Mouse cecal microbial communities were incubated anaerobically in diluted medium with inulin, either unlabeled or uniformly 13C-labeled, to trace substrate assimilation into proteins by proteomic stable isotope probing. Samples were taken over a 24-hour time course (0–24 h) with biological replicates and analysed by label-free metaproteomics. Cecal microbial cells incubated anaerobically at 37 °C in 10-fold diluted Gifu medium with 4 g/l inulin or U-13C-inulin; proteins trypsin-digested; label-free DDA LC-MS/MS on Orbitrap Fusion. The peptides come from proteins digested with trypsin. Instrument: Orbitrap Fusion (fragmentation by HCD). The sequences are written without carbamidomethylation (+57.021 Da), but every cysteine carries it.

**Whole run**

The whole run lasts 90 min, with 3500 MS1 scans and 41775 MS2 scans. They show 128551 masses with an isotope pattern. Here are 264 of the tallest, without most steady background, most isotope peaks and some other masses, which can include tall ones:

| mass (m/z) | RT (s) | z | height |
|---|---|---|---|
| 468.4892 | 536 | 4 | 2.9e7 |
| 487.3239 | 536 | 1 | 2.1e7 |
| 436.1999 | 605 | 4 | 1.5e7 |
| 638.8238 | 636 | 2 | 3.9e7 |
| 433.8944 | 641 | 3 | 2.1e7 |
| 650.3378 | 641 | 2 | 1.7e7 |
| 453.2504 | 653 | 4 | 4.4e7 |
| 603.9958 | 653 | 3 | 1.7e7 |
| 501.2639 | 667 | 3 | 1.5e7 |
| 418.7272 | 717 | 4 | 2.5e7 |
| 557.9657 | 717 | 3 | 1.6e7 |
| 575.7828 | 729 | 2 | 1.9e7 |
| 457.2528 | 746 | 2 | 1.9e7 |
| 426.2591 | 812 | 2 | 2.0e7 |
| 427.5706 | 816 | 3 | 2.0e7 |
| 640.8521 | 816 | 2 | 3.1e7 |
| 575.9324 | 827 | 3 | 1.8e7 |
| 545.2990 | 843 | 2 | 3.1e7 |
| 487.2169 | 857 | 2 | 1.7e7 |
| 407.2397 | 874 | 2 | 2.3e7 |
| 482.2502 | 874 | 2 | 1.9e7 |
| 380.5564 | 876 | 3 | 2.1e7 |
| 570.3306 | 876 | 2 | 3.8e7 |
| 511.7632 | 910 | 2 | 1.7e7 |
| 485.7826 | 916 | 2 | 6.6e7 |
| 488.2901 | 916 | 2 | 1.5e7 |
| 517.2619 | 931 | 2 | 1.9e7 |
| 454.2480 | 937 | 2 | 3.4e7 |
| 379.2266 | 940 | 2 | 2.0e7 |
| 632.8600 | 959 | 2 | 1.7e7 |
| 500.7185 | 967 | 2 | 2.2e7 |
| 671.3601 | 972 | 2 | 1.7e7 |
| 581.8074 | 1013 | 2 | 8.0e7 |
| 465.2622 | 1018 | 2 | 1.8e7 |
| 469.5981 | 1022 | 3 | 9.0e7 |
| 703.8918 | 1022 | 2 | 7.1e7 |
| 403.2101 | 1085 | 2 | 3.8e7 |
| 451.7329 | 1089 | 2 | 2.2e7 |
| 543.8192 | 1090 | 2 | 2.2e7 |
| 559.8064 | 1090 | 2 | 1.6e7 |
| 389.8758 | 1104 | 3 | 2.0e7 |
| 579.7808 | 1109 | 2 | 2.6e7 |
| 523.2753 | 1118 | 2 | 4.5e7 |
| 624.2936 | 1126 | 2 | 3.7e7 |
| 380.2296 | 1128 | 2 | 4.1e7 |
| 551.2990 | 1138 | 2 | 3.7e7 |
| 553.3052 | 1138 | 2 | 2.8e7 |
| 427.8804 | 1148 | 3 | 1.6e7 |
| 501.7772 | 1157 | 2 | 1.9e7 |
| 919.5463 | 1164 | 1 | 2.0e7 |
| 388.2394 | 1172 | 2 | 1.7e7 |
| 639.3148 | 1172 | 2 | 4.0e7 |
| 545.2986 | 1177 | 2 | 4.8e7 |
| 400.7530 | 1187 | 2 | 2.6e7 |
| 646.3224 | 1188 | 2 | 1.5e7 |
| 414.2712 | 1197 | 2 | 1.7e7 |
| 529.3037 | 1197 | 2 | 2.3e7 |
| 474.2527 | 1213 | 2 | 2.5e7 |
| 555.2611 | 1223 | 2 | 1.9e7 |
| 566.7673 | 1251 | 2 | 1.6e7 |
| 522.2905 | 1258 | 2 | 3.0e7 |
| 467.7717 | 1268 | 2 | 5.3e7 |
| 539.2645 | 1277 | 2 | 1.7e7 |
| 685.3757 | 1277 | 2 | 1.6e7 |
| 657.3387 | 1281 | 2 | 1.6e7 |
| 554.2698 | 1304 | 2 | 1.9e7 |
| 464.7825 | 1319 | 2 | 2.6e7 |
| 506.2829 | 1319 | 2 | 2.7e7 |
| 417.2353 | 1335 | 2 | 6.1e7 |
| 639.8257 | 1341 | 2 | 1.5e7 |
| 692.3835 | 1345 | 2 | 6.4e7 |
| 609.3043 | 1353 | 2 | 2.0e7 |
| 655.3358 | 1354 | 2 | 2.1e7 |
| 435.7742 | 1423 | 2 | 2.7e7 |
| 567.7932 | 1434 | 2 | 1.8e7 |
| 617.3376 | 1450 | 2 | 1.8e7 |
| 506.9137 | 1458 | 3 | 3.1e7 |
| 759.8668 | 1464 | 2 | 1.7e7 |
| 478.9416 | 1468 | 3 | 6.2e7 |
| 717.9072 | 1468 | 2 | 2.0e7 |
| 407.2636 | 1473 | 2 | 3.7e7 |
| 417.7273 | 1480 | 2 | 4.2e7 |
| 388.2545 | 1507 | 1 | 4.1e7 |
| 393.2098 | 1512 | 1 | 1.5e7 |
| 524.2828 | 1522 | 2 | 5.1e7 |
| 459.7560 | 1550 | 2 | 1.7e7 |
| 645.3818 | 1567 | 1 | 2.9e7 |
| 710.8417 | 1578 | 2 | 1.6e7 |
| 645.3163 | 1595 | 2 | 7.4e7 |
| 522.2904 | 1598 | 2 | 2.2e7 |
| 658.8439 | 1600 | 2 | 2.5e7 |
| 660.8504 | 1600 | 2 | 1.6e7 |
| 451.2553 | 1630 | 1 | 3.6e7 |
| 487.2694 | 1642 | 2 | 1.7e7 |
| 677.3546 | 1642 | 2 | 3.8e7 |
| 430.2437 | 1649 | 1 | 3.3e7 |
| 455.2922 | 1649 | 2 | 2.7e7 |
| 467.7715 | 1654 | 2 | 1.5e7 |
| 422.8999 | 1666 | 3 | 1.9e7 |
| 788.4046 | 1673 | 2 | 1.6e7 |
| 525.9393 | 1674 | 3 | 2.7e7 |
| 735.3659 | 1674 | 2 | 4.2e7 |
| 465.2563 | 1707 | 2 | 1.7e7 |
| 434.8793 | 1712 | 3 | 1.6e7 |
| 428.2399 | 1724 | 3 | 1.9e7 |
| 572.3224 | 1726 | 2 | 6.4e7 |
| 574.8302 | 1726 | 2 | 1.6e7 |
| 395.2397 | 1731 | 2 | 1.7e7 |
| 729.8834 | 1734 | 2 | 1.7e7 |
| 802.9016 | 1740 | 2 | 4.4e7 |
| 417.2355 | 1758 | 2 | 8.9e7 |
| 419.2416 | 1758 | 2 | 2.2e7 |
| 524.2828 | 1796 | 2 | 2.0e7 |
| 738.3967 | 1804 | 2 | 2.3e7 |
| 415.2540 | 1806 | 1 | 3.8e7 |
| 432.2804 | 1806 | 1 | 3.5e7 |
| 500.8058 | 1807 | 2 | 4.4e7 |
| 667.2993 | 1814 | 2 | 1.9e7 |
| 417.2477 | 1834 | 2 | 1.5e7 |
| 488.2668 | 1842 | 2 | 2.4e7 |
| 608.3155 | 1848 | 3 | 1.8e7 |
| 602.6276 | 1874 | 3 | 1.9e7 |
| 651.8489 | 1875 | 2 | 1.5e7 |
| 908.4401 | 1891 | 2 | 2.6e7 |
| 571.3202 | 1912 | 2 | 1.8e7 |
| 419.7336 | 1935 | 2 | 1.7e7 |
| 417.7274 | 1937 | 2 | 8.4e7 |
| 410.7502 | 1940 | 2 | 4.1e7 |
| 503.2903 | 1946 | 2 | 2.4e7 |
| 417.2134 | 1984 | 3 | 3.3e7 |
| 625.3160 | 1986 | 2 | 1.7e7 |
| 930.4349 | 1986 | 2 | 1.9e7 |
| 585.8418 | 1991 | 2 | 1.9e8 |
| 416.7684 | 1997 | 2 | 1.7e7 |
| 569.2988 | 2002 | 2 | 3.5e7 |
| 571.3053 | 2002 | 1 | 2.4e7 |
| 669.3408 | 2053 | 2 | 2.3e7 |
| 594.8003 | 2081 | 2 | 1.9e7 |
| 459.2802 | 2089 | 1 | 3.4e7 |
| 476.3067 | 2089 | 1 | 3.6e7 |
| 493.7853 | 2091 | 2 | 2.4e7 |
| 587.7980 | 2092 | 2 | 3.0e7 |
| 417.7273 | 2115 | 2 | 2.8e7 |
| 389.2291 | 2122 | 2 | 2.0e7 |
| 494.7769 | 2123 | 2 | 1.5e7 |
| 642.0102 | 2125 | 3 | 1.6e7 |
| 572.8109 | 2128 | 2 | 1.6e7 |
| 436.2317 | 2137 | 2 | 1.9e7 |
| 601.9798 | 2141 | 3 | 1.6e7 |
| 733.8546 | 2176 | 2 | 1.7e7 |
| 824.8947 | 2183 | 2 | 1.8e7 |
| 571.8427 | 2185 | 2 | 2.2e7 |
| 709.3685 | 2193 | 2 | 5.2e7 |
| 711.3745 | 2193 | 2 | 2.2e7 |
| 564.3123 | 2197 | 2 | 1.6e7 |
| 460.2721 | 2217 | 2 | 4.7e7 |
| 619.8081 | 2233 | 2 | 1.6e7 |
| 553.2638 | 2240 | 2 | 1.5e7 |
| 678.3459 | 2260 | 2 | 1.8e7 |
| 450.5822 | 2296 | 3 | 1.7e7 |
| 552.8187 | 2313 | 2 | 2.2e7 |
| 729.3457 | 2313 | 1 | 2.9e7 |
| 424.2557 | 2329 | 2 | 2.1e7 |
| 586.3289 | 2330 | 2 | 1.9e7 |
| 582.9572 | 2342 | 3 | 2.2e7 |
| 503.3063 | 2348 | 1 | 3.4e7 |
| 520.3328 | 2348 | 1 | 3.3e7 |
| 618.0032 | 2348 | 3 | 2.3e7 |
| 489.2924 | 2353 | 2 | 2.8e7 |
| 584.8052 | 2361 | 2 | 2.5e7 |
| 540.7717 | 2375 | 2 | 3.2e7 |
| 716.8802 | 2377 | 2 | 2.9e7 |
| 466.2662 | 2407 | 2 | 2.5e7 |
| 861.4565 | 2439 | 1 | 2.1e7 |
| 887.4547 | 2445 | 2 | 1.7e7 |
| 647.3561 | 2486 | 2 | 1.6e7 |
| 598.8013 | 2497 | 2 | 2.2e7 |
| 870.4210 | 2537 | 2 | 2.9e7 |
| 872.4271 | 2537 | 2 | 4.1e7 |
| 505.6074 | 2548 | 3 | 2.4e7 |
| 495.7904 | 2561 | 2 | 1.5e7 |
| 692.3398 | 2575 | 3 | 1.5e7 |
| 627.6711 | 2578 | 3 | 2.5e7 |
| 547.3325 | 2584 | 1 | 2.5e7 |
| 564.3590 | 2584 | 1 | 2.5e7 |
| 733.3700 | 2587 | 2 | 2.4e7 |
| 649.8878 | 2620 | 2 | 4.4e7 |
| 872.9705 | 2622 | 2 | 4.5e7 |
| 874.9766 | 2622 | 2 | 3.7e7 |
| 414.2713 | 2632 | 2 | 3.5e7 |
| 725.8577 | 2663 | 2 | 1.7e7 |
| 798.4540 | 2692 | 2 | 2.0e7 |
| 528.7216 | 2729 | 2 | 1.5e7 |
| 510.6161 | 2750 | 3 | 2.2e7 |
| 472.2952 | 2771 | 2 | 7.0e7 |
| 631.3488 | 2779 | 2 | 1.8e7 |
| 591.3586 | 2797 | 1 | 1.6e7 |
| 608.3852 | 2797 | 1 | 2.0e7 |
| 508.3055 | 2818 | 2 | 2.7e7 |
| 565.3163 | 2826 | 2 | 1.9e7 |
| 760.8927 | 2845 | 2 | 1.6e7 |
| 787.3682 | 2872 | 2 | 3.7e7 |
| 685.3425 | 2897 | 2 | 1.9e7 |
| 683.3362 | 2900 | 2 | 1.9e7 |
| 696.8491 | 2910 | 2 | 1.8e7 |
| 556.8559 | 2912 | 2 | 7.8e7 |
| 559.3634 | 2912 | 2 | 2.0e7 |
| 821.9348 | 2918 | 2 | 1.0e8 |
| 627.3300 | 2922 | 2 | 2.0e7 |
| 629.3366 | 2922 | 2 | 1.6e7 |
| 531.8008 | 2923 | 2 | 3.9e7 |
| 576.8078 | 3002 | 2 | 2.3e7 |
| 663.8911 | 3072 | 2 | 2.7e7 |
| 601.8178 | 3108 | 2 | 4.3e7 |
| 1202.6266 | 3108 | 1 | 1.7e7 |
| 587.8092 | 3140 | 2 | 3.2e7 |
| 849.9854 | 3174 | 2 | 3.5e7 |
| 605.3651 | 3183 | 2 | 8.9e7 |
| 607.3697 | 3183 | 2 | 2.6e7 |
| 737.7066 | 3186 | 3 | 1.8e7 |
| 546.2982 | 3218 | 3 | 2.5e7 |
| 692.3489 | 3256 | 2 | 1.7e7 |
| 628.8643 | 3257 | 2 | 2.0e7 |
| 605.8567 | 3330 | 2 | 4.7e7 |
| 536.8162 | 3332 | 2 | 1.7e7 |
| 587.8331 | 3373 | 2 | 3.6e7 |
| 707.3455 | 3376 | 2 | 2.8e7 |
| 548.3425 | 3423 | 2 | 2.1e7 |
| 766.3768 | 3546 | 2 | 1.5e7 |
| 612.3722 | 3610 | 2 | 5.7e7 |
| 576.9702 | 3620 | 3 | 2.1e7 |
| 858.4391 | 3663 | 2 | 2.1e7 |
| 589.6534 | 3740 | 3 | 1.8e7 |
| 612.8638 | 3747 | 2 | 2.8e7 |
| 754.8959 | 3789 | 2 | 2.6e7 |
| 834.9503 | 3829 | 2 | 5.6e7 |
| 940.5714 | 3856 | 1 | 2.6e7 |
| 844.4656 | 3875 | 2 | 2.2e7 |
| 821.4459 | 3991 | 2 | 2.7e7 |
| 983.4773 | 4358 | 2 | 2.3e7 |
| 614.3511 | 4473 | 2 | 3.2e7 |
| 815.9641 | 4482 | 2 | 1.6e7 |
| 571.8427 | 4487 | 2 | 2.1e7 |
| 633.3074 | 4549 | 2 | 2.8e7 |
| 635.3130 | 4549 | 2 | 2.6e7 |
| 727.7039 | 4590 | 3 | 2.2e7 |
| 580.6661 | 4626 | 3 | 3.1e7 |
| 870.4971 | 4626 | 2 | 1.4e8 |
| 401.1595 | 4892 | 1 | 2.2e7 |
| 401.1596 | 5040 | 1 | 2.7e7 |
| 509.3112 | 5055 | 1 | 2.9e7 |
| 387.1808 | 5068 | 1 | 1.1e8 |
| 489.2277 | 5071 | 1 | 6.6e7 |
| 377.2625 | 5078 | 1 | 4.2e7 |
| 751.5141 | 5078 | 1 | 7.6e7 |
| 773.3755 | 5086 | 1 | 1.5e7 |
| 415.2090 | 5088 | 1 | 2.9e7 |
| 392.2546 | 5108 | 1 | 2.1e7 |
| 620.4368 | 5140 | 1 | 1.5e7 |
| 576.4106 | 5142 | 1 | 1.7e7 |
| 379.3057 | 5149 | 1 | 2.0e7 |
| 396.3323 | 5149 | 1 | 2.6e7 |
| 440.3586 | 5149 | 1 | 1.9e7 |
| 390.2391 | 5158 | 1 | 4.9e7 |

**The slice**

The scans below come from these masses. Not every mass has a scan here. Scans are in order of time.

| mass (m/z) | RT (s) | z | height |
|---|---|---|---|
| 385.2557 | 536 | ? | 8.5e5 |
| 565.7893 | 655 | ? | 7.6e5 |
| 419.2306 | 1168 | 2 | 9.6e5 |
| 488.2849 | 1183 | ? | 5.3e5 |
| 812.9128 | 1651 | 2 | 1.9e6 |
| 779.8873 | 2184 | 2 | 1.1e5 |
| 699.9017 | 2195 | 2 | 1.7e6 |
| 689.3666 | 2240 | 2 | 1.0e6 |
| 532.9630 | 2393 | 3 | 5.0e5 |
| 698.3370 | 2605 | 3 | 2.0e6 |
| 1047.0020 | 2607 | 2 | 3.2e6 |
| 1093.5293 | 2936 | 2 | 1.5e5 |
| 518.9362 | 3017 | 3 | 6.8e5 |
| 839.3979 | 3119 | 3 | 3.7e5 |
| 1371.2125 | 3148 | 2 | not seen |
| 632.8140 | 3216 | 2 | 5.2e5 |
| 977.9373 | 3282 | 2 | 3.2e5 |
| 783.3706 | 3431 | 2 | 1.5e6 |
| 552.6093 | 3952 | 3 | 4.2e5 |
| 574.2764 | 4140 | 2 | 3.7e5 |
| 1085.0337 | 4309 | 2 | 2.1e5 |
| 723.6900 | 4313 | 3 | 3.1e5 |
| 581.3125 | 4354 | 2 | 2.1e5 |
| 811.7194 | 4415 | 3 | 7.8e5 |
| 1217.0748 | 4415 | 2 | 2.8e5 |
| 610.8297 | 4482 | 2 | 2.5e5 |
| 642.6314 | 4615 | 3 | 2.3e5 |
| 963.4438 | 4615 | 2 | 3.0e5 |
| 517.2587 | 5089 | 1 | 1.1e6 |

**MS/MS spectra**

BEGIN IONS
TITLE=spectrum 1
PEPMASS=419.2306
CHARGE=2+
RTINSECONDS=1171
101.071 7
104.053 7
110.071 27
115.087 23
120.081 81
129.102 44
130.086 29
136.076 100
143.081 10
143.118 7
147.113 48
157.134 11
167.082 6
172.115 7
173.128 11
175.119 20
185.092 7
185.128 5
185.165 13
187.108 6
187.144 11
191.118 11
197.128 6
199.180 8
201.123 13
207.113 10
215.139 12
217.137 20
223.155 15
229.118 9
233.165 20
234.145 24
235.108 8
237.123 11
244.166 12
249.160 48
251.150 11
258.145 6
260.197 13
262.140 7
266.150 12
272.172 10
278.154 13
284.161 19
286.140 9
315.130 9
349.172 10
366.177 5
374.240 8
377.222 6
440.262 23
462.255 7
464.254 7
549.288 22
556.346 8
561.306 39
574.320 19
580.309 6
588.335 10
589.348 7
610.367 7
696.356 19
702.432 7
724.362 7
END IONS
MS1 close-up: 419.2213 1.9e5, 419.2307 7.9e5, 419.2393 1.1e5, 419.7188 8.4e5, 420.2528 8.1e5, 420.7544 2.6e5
Plausible peptides: {"IYPSVMK": "95%"}
Interpreted peaks: 147.113 is y1 | 278.154 is y2 | 377.222 is y3 | 464.254 is y4 | 561.306 is y5 | 129.102 is y1-H2O | 130.086 is y1-NH3 | 249.160 is a2 | 266.150 is int(PSV-H2O) | 284.161 is int(PSV) | 104.053 is Imm-M | 136.076 is Imm-Y

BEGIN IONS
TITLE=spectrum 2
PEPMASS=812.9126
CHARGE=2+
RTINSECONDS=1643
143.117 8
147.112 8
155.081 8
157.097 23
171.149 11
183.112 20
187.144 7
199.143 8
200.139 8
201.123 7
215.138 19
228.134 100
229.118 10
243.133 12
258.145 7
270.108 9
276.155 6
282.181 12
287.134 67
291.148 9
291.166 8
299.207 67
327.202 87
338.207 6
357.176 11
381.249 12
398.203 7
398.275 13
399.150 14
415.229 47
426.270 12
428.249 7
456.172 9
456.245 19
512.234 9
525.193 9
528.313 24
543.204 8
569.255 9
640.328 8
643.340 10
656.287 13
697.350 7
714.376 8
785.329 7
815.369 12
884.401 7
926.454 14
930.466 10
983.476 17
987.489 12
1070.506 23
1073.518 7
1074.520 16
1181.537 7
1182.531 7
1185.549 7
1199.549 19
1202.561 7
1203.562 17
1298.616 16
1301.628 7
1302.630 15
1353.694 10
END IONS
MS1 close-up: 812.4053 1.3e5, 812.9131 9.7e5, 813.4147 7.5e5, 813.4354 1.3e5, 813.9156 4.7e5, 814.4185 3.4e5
Plausible peptides: {"VGAVVESGPDADIKPGN": "99%"}
Interpreted peaks: 287.134 is y3 | 415.229 is y4 | 528.313 is y5 | 643.340 is y6 | 714.376 is y7 | 926.454 is y9 | 983.476 is y10 | 1070.506 is y11 | 1199.549 is y12 | 1298.616 is y13 | 157.097 is b2 | 228.134 is b3 | 327.202 is b4 | 426.270 is b5 | 270.108 is y3-NH3 | 398.203 is y4-NH3 | 697.350 is y7-NH3 | 1181.537 is y12-H2O | 1182.531 is y12-NH3 | 200.139 is a3 | 299.207 is a4 | 398.275 is a5 | 155.081 is int(GP) | 171.149 is int(VV-CO) | 199.143 is int(VV) | 201.123 is int(VE-CO) | 229.118 is int(VE) | 399.150 is int(PDAD) | 428.249 is int(ADIK) | 512.234 is int(PDADI) | 640.328 is int(PDADIK)

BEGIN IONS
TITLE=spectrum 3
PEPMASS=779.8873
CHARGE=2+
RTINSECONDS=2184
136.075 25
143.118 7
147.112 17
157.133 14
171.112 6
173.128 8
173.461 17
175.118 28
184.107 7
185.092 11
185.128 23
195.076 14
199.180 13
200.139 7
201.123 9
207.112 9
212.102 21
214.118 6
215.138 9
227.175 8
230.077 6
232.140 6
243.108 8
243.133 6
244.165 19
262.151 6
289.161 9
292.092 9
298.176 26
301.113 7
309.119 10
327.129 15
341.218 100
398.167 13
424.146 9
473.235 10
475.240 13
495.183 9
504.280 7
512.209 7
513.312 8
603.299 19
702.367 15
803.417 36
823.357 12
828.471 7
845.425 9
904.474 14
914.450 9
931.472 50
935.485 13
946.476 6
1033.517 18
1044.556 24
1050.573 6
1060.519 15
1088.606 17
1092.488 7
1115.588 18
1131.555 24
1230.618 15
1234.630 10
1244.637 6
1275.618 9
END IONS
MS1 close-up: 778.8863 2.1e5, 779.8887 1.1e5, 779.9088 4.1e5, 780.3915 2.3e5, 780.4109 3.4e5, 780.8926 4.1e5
Plausible peptides: {"NPNDAIQTVQWNR picked at isotope +3": "99%"}
Interpreted peaks: 175.118 is y1 | 289.161 is y2 | 475.240 is y3 | 603.299 is y4 | 702.367 is y5 | 803.417 is y6 | 931.472 is y7 | 1044.556 is y8 | 1115.588 is y9 | 1230.618 is y10 | 212.102 is b2 | 512.209 is b5 | 914.450 is y7-NH3 | 195.076 is b2-NH3 | 309.119 is b3-NH3 | 424.146 is b4-NH3 | 495.183 is b5-NH3 | 184.107 is a2 | 301.113 is int(NDA) | 327.129 is int(PND) | 398.167 is int(PNDA)

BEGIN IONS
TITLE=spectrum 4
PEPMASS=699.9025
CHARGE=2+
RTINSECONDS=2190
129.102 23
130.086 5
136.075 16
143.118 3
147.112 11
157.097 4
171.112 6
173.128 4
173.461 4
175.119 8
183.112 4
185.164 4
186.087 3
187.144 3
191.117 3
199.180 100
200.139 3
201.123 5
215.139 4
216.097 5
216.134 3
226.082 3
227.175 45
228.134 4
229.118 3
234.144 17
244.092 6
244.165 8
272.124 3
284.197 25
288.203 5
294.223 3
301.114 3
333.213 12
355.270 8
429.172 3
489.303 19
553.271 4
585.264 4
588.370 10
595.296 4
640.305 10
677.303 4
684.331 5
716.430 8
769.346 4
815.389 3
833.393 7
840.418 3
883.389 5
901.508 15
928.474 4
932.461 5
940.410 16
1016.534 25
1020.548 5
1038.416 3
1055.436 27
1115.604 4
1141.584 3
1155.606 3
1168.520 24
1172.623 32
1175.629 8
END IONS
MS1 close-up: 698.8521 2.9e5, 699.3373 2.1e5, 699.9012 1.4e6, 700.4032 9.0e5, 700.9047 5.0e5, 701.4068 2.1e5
Plausible peptides: {"LIGVDGQQVGVVSK": "99%"}
Interpreted peaks: 147.112 is y1 | 234.144 is y2 | 333.213 is y3 | 489.303 is y5 | 588.370 is y6 | 716.430 is y7 | 901.508 is y9 | 1016.534 is y10 | 1115.604 is y11 | 1172.623 is y12 | 227.175 is b2 | 284.197 is b3 | 129.102 is y1-H2O | 130.086 is y1-NH3 | 216.134 is y2-H2O | 1155.606 is y12-NH3 | 199.180 is a2 | 143.118 is int(IG-CO) | 157.097 is int(GV) | 171.112 is int(IG) | 186.087 is int(GQ) | 200.139 is int(QV-CO) | 228.134 is int(QV) | 272.124 is int(GVD) | 301.114 is int(DGQ) | 429.172 is int(DGQQ)

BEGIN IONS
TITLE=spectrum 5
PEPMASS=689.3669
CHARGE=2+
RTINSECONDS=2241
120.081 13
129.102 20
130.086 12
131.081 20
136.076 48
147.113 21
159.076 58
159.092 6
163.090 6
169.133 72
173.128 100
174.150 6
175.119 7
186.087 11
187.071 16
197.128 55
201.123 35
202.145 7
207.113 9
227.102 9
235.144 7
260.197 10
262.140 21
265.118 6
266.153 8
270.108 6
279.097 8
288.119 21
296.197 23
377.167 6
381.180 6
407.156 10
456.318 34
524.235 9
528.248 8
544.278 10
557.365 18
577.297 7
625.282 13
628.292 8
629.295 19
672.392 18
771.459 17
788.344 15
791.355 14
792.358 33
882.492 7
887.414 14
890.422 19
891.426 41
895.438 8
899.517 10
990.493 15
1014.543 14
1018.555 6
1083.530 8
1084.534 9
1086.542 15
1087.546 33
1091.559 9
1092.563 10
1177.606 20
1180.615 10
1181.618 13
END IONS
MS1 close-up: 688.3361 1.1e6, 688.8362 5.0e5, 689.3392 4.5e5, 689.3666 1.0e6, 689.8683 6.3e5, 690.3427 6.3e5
Plausible peptides: {"TVYDQVDTPVIK": "99%"}
Interpreted peaks: 147.113 is y1 | 260.197 is y2 | 456.318 is y4 | 557.365 is y5 | 672.392 is y6 | 771.459 is y7 | 899.517 is y8 | 1014.543 is y9 | 1177.606 is y10 | 201.123 is b2 | 129.102 is y1-H2O | 130.086 is y1-NH3 | 882.492 is y8-NH3 | 173.128 is a2 | 407.156 is int(YDQ) | 136.076 is Imm-Y

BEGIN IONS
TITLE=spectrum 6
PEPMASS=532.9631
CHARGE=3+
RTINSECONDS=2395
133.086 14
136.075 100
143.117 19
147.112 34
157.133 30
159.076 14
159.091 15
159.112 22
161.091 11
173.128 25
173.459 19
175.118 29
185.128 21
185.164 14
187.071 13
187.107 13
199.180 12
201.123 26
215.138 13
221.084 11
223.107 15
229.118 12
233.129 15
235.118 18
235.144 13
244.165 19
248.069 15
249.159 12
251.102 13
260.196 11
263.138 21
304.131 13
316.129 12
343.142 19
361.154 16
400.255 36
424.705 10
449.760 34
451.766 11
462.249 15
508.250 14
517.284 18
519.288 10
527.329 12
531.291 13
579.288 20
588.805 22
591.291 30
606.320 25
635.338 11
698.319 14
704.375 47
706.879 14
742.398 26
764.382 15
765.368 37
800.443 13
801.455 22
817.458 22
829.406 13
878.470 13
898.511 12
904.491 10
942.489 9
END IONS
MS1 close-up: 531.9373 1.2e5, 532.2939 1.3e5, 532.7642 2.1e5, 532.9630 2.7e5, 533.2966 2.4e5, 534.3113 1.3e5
Plausible peptides: {"IAGVQHE(+14.02)FSTIPGVK": "35%", "anything else": "65%"}
Interpreted peaks: 147.112 is y1 | 400.255 is y4 | 706.879 is y13^2 | 742.398 is y14^2 | 185.128 is b2 | 157.133 is a2

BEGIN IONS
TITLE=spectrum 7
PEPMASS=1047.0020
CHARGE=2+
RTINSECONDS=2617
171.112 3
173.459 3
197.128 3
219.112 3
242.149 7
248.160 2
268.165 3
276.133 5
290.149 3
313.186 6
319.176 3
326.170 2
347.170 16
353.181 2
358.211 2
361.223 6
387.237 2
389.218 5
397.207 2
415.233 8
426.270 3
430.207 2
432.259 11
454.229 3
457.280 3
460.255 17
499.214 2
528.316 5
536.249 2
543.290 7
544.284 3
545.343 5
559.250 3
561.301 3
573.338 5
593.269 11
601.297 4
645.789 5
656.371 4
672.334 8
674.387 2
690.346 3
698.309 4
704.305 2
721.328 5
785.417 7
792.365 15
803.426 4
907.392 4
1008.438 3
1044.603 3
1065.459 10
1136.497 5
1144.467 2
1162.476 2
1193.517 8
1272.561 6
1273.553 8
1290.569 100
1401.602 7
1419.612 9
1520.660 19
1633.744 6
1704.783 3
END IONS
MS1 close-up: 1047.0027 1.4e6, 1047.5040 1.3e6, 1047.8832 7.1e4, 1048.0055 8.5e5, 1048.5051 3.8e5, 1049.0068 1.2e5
Plausible peptides: {"LGAFALTEPGAGTDAQGCQTK": "99%"}
Interpreted peaks: 248.160 is y2 | 536.249 is y4 | 593.269 is y5 | 721.328 is y6 | 792.365 is y7 | 907.392 is y8 | 1008.438 is y9 | 1065.459 is y10 | 1136.497 is y11 | 1193.517 is y12 | 1290.569 is y13 | 645.789 is y13^2 | 1419.612 is y14 | 1520.660 is y15 | 1633.744 is y16 | 1704.783 is y17 | 171.112 is b2 | 242.149 is b3 | 389.218 is b4 | 460.255 is b5 | 573.338 is b6 | 674.387 is b7 | 803.426 is b8 | 358.211 is y3-H2O | 704.305 is y6-NH3 | 1272.561 is y13-H2O | 1273.553 is y13-NH3 | 1401.602 is y14-H2O | 656.371 is b7-H2O | 785.417 is b8-H2O | 361.223 is a4 | 432.259 is a5 | 545.343 is a6 | 219.112 is int(AF) | 276.133 is int(GAF) | 290.149 is int(AFA) | 347.170 is int(GAFA) | 499.214 is int(PGAGTD)

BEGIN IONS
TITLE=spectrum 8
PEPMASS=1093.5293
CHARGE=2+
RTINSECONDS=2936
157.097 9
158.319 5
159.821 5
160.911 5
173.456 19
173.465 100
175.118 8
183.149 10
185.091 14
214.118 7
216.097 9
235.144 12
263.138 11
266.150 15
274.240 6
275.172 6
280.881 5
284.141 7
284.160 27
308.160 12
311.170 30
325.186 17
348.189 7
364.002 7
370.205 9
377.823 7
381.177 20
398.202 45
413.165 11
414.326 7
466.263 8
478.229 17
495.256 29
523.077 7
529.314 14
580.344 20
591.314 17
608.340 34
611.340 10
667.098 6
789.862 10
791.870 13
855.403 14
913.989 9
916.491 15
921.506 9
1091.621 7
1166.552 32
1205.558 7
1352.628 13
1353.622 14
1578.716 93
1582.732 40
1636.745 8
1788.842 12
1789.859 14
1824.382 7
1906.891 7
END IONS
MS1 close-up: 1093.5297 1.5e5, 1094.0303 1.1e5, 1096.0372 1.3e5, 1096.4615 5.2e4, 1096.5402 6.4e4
Plausible peptides: {"SPVNPIPEGEPVDEDYSTIK": "90%"}
Interpreted peaks: 611.340 is y5 | 855.403 is y7 | 1166.552 is y10 | 1352.628 is y12 | 1578.716 is y14 | 789.862 is y14^2 | 1788.842 is y16 | 185.091 is b2 | 284.160 is b3 | 398.202 is b4 | 495.256 is b5 | 608.340 is b6 | 266.150 is b3-H2O | 381.177 is b4-NH3 | 478.229 is b5-NH3 | 591.314 is b6-NH3 | 157.097 is a2 | 370.205 is a4 | 580.344 is a6 | 214.118 is int(VN) | 311.170 is int(PVN) | 325.186 is int(NPI) | 413.165 is int(PEGE) | 1353.622 is y12 13C | 1789.859 is y16 13C

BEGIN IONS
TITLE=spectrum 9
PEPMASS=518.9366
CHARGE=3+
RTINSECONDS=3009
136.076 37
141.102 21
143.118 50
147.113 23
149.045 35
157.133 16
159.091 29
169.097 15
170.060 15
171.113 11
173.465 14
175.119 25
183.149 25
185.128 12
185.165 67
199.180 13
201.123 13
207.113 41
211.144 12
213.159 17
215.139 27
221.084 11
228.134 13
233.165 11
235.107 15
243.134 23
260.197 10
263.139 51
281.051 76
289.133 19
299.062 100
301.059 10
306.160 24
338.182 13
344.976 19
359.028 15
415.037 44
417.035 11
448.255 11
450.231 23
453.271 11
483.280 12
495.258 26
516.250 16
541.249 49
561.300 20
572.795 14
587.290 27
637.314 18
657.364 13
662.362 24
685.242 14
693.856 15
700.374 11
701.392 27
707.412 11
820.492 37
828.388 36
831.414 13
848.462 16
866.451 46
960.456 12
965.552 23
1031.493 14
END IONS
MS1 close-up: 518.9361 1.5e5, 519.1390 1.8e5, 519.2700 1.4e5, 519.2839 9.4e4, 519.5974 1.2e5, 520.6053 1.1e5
Plausible peptides: {"APLQ(+0.98)LAEMLHSTSR": "90%"}
Interpreted peaks: 175.119 is y1 | 450.231 is y4 | 587.290 is y5 | 700.374 is y6 | 831.414 is y7 | 960.456 is y8 | 1031.493 is y9 | 516.250 is y9^2 | 572.795 is y10^2 | 637.314 is y11^2 | 693.856 is y12^2 | 495.258 is y13^3 | 169.097 is b2 | 141.102 is a2

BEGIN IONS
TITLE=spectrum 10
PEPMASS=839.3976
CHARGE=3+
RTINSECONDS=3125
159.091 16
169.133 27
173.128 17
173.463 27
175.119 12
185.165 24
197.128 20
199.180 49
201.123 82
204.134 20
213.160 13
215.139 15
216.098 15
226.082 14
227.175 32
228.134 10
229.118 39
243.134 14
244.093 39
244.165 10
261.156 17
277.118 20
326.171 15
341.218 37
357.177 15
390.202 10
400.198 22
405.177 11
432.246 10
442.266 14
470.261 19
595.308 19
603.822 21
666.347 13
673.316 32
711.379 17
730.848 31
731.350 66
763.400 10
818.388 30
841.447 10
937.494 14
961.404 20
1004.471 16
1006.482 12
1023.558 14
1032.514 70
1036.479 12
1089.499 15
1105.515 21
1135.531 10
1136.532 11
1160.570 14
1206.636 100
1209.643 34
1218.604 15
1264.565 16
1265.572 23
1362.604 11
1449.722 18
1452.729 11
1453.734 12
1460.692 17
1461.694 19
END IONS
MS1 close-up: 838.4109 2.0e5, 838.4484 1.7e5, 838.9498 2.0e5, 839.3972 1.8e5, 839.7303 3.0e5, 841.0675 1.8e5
Plausible peptides: {"DLLGSDNFTQDAGDNQIHAGEIGK picked at isotope +1": "55%", "anything else": "45%"}
Interpreted peaks: 204.134 is y2 | 711.379 is y7 | 229.118 is b2 | 818.388 is y16-H2O^2 | 1135.531 is y22-NH3^2 | 201.123 is a2

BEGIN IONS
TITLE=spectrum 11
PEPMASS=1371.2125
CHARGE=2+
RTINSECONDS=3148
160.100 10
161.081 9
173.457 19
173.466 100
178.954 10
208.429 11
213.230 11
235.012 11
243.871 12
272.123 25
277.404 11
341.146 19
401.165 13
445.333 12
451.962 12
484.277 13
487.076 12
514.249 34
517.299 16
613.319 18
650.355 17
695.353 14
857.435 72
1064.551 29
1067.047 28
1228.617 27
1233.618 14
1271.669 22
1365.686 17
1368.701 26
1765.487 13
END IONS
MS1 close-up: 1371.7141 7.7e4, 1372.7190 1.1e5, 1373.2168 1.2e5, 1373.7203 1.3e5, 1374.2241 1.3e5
Plausible peptides: {"EIAEAVPNEPLVLHGGSGIPQDQIEK picked at isotope +1": "60%", "anything else": "40%"}
Interpreted peaks: 517.299 is y4 | 857.435 is y7 | 1228.617 is y12 | 1365.686 is y13 | 1064.551 is y20^2 | 514.249 is b5 | 613.319 is b6 | 272.123 is int(AEA) | 341.146 is int(PNE) | 650.355 is int(PNEPLV)

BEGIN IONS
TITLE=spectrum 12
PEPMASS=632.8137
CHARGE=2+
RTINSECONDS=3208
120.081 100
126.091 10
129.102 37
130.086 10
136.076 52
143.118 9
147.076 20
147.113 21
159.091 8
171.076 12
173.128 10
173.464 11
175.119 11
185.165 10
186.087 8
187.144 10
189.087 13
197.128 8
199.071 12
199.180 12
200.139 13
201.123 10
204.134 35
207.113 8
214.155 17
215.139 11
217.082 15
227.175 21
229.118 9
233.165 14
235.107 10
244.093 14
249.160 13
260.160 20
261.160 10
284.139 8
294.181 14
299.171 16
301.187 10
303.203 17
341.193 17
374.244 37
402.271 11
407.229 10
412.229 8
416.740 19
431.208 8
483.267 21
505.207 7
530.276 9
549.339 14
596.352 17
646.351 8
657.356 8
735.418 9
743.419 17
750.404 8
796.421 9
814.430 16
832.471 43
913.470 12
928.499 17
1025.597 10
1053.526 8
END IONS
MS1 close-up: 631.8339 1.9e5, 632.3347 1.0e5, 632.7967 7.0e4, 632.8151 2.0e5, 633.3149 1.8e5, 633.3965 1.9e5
Plausible peptides: {"ESTDPWFVVGK": "99%"}
Interpreted peaks: 147.113 is y1 | 204.134 is y2 | 303.203 is y3 | 402.271 is y4 | 549.339 is y5 | 735.418 is y6 | 832.471 is y7 | 416.740 is y7^2 | 217.082 is b2 | 129.102 is y1-H2O | 130.086 is y1-NH3 | 199.071 is b2-H2O | 189.087 is a2 | 431.208 is int(PWF) | 530.276 is int(PWFV) | 120.081 is Imm-F | 159.091 is Imm-W

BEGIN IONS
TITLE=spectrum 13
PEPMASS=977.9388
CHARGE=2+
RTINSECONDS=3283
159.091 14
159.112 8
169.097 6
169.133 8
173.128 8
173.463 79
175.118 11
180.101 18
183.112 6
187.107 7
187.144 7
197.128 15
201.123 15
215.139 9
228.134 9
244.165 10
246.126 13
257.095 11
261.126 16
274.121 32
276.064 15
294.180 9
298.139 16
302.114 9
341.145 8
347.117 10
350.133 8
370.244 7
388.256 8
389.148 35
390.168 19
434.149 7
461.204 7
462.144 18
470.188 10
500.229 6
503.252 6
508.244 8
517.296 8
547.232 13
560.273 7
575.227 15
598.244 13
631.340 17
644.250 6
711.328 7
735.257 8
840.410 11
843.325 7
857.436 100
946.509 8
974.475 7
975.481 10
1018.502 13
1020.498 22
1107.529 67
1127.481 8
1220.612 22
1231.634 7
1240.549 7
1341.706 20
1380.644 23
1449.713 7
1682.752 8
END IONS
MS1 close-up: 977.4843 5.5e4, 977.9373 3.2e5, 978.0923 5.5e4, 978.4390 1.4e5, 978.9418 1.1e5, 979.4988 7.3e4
Plausible peptides: {"LCDWCISYPENEQLK": "99%"}
Interpreted peaks: 388.256 is y3 | 517.296 is y4 | 631.340 is y5 | 857.436 is y7 | 1020.498 is y8 | 1107.529 is y9 | 1220.612 is y10 | 1380.644 is y11 | 274.121 is b2 | 389.148 is b3 | 575.227 is b4 | 735.257 is b5 | 370.244 is y3-H2O | 840.410 is y7-NH3 | 246.126 is a2 | 547.232 is a4 | 173.128 is int(IS-CO) | 183.112 is int(IS-H2O) | 201.123 is int(IS) | 276.064 is int(CD) | 302.114 is int(DW) | 341.145 is int(PEN) | 347.117 is int(WC) | 390.168 is int(YPE) | 462.144 is int(CDW) | 470.188 is int(PENE) | 598.244 is int(PENEQ) | 711.328 is int(PENEQL) | 159.091 is Imm-W

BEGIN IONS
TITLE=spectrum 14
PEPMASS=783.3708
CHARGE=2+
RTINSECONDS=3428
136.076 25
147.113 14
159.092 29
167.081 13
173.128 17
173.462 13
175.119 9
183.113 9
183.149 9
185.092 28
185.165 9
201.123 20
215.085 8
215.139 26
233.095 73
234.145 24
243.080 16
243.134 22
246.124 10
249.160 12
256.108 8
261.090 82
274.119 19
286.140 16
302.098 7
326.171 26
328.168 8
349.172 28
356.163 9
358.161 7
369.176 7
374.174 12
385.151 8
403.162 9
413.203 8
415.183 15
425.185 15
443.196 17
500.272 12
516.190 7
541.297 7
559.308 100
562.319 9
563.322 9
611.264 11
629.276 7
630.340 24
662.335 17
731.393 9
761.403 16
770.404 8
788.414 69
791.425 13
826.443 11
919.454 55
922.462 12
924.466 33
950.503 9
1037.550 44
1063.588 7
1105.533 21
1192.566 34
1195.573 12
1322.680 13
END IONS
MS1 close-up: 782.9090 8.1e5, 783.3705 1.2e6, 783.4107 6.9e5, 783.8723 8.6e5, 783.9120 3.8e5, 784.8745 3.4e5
Plausible peptides: {"EMISWMGTAPIDSK": "99%"}
Interpreted peaks: 147.113 is y1 | 234.145 is y2 | 349.172 is y3 | 559.308 is y5 | 630.340 is y6 | 731.393 is y7 | 788.414 is y8 | 919.454 is y9 | 1105.533 is y10 | 1192.566 is y11 | 261.090 is b2 | 374.174 is b3 | 541.297 is y5-H2O | 770.404 is y8-H2O | 243.080 is b2-H2O | 356.163 is b3-H2O | 443.196 is b4-H2O | 629.276 is b5-H2O | 233.095 is a2 | 173.128 is int(IS-CO) | 183.113 is int(IS-H2O) | 201.123 is int(IS) | 246.124 is int(SW-CO) | 256.108 is int(SW-H2O) | 274.119 is int(SW) | 326.171 is int(PID) | 413.203 is int(PIDS) | 159.092 is Imm-W

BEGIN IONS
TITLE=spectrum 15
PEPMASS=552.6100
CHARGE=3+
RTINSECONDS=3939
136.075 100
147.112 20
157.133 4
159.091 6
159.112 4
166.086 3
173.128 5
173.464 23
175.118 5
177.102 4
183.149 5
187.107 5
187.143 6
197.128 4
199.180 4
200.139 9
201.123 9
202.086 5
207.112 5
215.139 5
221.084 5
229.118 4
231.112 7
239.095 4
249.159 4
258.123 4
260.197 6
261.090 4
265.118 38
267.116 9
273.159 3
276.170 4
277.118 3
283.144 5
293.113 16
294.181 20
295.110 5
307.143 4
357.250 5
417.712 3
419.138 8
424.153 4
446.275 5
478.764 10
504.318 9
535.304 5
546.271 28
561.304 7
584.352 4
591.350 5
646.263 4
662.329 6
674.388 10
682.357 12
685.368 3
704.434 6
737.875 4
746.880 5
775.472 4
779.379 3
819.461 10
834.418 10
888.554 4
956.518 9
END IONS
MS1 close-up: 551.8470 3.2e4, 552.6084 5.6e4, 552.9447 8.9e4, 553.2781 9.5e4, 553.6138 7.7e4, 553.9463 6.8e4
Plausible peptides: {"YEMYLHDLSPIFK": "50%", "YEM(+15.99)FIHDLSPIFK": "50%"}
Another sequence also explains some of the peaks.
Interpreted peaks under the best match: 147.112 is y1 | 294.181 is y2 | 504.318 is y4 | 591.350 is y5 | 704.434 is y6 | 819.461 is y7 | 956.518 is y8 | 478.764 is y8^2 | 535.304 is y9^2 | 682.357 is y11^2 | 746.880 is y12^2 | 293.113 is b2 | 424.153 is b3 | 276.170 is y2-H2O | 737.875 is y12-H2O^2 | 265.118 is a2 | 173.128 is int(LS-CO) | 201.123 is int(LS) | 229.118 is int(DL) | 261.090 is int(EM) | 267.116 is int(MY-CO) | 295.110 is int(MY) | 136.075 is Imm-Y

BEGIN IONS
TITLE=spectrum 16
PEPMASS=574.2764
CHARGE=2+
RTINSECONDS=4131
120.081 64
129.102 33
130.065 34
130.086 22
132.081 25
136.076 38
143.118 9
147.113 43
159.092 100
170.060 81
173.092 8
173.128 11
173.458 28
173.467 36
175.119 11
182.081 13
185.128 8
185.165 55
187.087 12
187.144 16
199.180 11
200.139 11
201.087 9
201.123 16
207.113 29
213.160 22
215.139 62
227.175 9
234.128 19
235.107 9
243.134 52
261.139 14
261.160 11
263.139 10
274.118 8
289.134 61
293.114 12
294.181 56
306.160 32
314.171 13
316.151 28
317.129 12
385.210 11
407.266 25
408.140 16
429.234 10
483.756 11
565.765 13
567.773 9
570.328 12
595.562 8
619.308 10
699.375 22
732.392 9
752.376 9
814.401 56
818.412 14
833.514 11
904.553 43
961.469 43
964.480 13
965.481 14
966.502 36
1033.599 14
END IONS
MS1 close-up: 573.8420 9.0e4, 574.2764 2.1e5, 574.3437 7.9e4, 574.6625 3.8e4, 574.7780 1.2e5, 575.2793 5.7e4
Plausible peptides: {"WFDEYLFK": "99%"}
Interpreted peaks: 147.113 is y1 | 294.181 is y2 | 407.266 is y3 | 570.328 is y4 | 699.375 is y5 | 814.401 is y6 | 961.469 is y7 | 129.102 is y1-H2O | 130.086 is y1-NH3 | 306.160 is a2 | 565.765 is parent-NH3^2 | 408.140 is int(DEY) | 120.081 is Imm-F | 136.076 is Imm-Y | 159.092 is Imm-W

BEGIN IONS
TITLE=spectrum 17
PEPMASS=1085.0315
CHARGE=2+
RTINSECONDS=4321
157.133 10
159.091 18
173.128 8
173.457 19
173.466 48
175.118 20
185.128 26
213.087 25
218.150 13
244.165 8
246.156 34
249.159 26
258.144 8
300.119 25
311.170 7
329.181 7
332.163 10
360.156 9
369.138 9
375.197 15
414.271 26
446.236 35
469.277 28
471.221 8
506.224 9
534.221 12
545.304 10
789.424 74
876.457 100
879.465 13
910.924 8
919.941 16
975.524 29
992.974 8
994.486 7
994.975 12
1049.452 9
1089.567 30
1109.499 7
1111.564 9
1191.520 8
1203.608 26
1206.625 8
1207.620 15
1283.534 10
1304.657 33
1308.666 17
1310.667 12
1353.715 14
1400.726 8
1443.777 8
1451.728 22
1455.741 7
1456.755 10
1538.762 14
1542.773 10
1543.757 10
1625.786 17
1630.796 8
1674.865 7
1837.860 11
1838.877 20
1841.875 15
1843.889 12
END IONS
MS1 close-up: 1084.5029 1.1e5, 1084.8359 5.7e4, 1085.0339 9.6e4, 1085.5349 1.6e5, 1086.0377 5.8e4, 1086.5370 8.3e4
Plausible peptides: {"IAFPDSSFTNNVSPFVAEAR": "99%"}
Interpreted peaks: 175.118 is y1 | 246.156 is y2 | 375.197 is y3 | 446.236 is y4 | 545.304 is y5 | 789.424 is y7 | 876.457 is y8 | 975.524 is y9 | 1089.567 is y10 | 1203.608 is y11 | 1304.657 is y12 | 1451.728 is y13 | 1538.762 is y14 | 1625.786 is y15 | 1837.860 is y17 | 992.974 is y18^2 | 185.128 is b2 | 910.924 is y17-NH3^2 | 157.133 is a2 | 213.087 is int(PD) | 300.119 is int(PDS) | 332.163 is int(SPF) | 360.156 is int(FPD) | 534.221 is int(PDSSF) | 1838.877 is y17 13C

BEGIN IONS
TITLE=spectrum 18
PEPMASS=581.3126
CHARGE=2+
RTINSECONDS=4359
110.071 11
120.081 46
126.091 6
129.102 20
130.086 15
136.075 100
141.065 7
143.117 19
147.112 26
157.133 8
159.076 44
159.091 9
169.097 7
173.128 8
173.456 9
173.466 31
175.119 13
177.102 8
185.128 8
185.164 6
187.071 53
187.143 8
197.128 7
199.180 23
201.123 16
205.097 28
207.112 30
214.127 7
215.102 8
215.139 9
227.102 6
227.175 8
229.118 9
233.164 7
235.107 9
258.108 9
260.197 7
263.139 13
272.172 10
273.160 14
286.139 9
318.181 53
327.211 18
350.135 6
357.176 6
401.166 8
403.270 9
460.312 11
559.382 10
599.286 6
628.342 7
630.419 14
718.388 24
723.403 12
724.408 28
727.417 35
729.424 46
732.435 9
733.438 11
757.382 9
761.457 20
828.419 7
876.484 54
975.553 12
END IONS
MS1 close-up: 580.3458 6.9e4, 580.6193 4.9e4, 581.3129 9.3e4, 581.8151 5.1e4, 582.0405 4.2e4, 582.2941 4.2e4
Plausible peptides: {"DAVDMAVSLLK": "99%"}
Interpreted peaks: 147.112 is y1 | 260.197 is y2 | 460.312 is y4 | 559.382 is y5 | 630.419 is y6 | 761.457 is y7 | 876.484 is y8 | 975.553 is y9 | 187.071 is b2 | 286.139 is b3 | 401.166 is b4 | 129.102 is y1-H2O | 130.086 is y1-NH3 | 159.076 is a2

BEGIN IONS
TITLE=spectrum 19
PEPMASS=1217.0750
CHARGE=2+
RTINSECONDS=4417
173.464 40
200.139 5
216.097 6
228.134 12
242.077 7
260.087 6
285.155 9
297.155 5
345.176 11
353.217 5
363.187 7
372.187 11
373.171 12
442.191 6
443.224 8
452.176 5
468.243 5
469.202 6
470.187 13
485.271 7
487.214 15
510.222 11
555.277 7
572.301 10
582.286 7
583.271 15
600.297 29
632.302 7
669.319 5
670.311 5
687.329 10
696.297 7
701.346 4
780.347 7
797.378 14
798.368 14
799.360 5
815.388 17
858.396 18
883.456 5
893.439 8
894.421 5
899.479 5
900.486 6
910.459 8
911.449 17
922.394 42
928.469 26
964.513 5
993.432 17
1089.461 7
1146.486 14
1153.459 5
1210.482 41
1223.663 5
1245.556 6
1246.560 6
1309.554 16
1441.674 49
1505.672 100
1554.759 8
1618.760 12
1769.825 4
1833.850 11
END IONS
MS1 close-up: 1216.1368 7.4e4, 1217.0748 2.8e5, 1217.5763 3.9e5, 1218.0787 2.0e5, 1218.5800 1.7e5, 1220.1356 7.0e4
Plausible peptides: {"DSGLNISQLPVVGCAPEWM(+15.99)SEK": "99%"}
Interpreted peaks: 363.187 is y3 | 510.222 is y4 | 696.297 is y5 | 922.394 is y7 | 993.432 is y8 | 1153.459 is y9 | 1210.482 is y10 | 1309.554 is y11 | 1505.672 is y13 | 1618.760 is y14 | 1833.850 is y16 | 260.087 is b3 | 373.171 is b4 | 487.214 is b5 | 600.297 is b6 | 687.329 is b7 | 815.388 is b8 | 928.469 is b9 | 1223.663 is b12 | 345.176 is y3-H2O | 632.302 is y5-CH4SO | 858.396 is y7-CH4SO | 1089.461 is y9-CH4SO | 1146.486 is y10-CH4SO | 1245.556 is y11-CH4SO | 1441.674 is y13-CH4SO | 1554.759 is y14-CH4SO | 242.077 is b3-H2O | 469.202 is b5-H2O | 470.187 is b5-NH3 | 582.286 is b6-H2O | 583.271 is b6-NH3 | 669.319 is b7-H2O | 797.378 is b8-H2O | 798.368 is b8-NH3 | 910.459 is b9-H2O | 911.449 is b9-NH3 | 572.301 is a6 | 200.139 is int(LN-CO) | 216.097 is int(SQ) | 228.134 is int(LN) | 285.155 is int(GLN) | 353.217 is int(PVVG) | 372.187 is int(SGLN) | 443.224 is int(NISQ) | 1246.560 is y11-CH4SO 13C

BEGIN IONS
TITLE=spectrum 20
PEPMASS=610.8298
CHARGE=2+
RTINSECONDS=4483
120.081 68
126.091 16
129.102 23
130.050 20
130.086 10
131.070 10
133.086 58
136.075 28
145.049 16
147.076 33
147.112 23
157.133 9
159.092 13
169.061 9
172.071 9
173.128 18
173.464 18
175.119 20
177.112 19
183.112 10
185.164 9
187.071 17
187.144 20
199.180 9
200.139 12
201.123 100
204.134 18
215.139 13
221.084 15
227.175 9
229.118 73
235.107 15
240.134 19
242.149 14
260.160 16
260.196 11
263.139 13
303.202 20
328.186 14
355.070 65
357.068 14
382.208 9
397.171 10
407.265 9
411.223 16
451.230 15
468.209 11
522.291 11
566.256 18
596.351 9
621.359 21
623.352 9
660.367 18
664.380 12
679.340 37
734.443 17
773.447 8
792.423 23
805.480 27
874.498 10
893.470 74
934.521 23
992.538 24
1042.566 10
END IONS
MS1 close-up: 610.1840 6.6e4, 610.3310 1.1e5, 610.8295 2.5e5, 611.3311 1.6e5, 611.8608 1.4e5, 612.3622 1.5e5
Plausible peptides: {"DLVTILDFER": "99%"}
Interpreted peaks: 175.119 is y1 | 451.230 is y3 | 566.256 is y4 | 679.340 is y5 | 792.423 is y6 | 893.470 is y7 | 992.538 is y8 | 229.118 is b2 | 328.186 is b3 | 411.223 is b4-H2O | 201.123 is a2 | 120.081 is Imm-F

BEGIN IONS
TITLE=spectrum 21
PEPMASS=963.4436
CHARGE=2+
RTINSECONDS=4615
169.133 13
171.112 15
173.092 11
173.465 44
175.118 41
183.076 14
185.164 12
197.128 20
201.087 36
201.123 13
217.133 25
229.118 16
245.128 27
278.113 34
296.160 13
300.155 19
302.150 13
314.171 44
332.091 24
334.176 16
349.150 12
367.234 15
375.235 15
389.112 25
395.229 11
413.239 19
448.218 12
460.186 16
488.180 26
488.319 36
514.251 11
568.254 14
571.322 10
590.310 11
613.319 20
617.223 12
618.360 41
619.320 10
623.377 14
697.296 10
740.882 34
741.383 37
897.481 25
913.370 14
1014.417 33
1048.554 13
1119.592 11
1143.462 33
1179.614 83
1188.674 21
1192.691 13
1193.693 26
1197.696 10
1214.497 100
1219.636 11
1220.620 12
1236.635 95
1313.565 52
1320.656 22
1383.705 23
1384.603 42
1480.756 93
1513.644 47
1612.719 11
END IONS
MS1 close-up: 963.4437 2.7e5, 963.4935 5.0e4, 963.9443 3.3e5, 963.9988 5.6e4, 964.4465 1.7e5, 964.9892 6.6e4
Plausible peptides: {"EALVEAVAETSEEFMDR": "99%"}
Interpreted peaks: 175.118 is y1 | 568.254 is y4 | 697.296 is y5 | 913.370 is y7 | 1014.417 is y8 | 1143.462 is y9 | 1214.497 is y10 | 1313.565 is y11 | 1384.603 is y12 | 1513.644 is y13 | 1612.719 is y14 | 201.087 is b2 | 314.171 is b3 | 413.239 is b4 | 613.319 is b6 | 183.076 is b2-H2O | 296.160 is b3-H2O | 395.229 is b4-H2O | 173.092 is a2 | 300.155 is int(VEA)

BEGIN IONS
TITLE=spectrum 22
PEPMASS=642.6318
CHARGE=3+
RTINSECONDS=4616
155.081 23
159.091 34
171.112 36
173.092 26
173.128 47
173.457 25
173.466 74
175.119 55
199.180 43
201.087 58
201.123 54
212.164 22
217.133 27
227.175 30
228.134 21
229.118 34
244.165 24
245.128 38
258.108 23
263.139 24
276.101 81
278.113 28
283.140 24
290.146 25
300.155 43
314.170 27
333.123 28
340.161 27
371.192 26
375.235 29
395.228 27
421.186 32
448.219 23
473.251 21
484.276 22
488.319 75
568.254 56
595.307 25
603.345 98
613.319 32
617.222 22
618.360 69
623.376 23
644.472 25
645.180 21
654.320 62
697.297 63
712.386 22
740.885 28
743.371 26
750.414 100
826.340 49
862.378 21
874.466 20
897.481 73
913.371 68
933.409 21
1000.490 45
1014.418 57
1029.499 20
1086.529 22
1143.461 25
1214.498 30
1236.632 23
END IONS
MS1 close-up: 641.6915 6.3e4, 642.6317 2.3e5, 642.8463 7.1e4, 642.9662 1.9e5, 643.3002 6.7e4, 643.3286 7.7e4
The same neutral mass as scan 21, in a different charge state and at about the same time. Recurring here: scan 21's b6, y1, y4, y5, y7, y8, y9 and y10.
Plausible peptides: {"EALVEAVAETSEEFMDR": "99%"}
Interpreted peaks: 175.119 is y1 | 290.146 is y2 | 421.186 is y3 | 568.254 is y4 | 697.297 is y5 | 826.340 is y6 | 913.371 is y7 | 1014.418 is y8 | 1143.461 is y9 | 1214.498 is y10 | 201.087 is b2 | 314.170 is b3 | 613.319 is b6 | 712.386 is b7 | 395.228 is b4-H2O | 595.307 is b6-H2O | 173.092 is a2 | 300.155 is int(VEA) | 371.192 is int(EAVA)
Another precursor seems to contribute: VAYNPFGPGQFFDLSIR (3+), giving 171.112 is b2 | 375.235 is y3 | 448.219 is b4 | 488.319 is y4 | 603.345 is y5 | 750.414 is y6 | 897.481 is y7 | 1236.632 is y11

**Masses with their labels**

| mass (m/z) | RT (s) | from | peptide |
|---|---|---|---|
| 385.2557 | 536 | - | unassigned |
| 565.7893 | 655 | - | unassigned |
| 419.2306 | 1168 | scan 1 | IYPSVMK |
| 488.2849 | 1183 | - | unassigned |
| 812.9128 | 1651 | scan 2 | VGAVVESGPDADIKPGN |
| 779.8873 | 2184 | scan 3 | NPNDAIQTVQWNR picked at isotope +3 |
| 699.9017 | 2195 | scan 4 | LIGVDGQQVGVVSK |
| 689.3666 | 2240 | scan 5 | TVYDQVDTPVIK |
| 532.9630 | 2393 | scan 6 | IAGVQHE(+14.02)FSTIPGVK (only a guess) |
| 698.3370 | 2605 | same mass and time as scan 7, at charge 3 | LGAFALTEPGAGTDAQGCQTK |
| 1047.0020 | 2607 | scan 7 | LGAFALTEPGAGTDAQGCQTK |
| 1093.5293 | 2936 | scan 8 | SPVNPIPEGEPVDEDYSTIK |
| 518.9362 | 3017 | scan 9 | APLQ(+0.98)LAEMLHSTSR |
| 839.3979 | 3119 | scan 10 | DLLGSDNFTQDAGDNQIHAGEIGK picked at isotope +1 (uncertain) |
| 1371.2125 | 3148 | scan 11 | EIAEAVPNEPLVLHGGSGIPQDQIEK picked at isotope +1 (uncertain) |
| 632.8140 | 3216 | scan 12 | ESTDPWFVVGK |
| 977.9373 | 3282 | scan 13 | LCDWCISYPENEQLK |
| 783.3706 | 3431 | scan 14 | EMISWMGTAPIDSK |
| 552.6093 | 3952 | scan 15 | YEMYLHDLSPIFK (uncertain) |
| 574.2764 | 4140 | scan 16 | WFDEYLFK |
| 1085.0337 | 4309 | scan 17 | IAFPDSSFTNNVSPFVAEAR |
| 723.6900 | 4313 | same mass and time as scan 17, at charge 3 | IAFPDSSFTNNVSPFVAEAR |
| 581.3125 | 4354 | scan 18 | DAVDMAVSLLK |
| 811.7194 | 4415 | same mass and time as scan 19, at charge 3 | DSGLNISQLPVVGCAPEWM(+15.99)SEK |
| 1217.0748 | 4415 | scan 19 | DSGLNISQLPVVGCAPEWM(+15.99)SEK |
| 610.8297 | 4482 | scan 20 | DLVTILDFER |
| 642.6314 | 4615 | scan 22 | EALVEAVAETSEEFMDR |
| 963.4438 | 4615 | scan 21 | EALVEAVAETSEEFMDR |
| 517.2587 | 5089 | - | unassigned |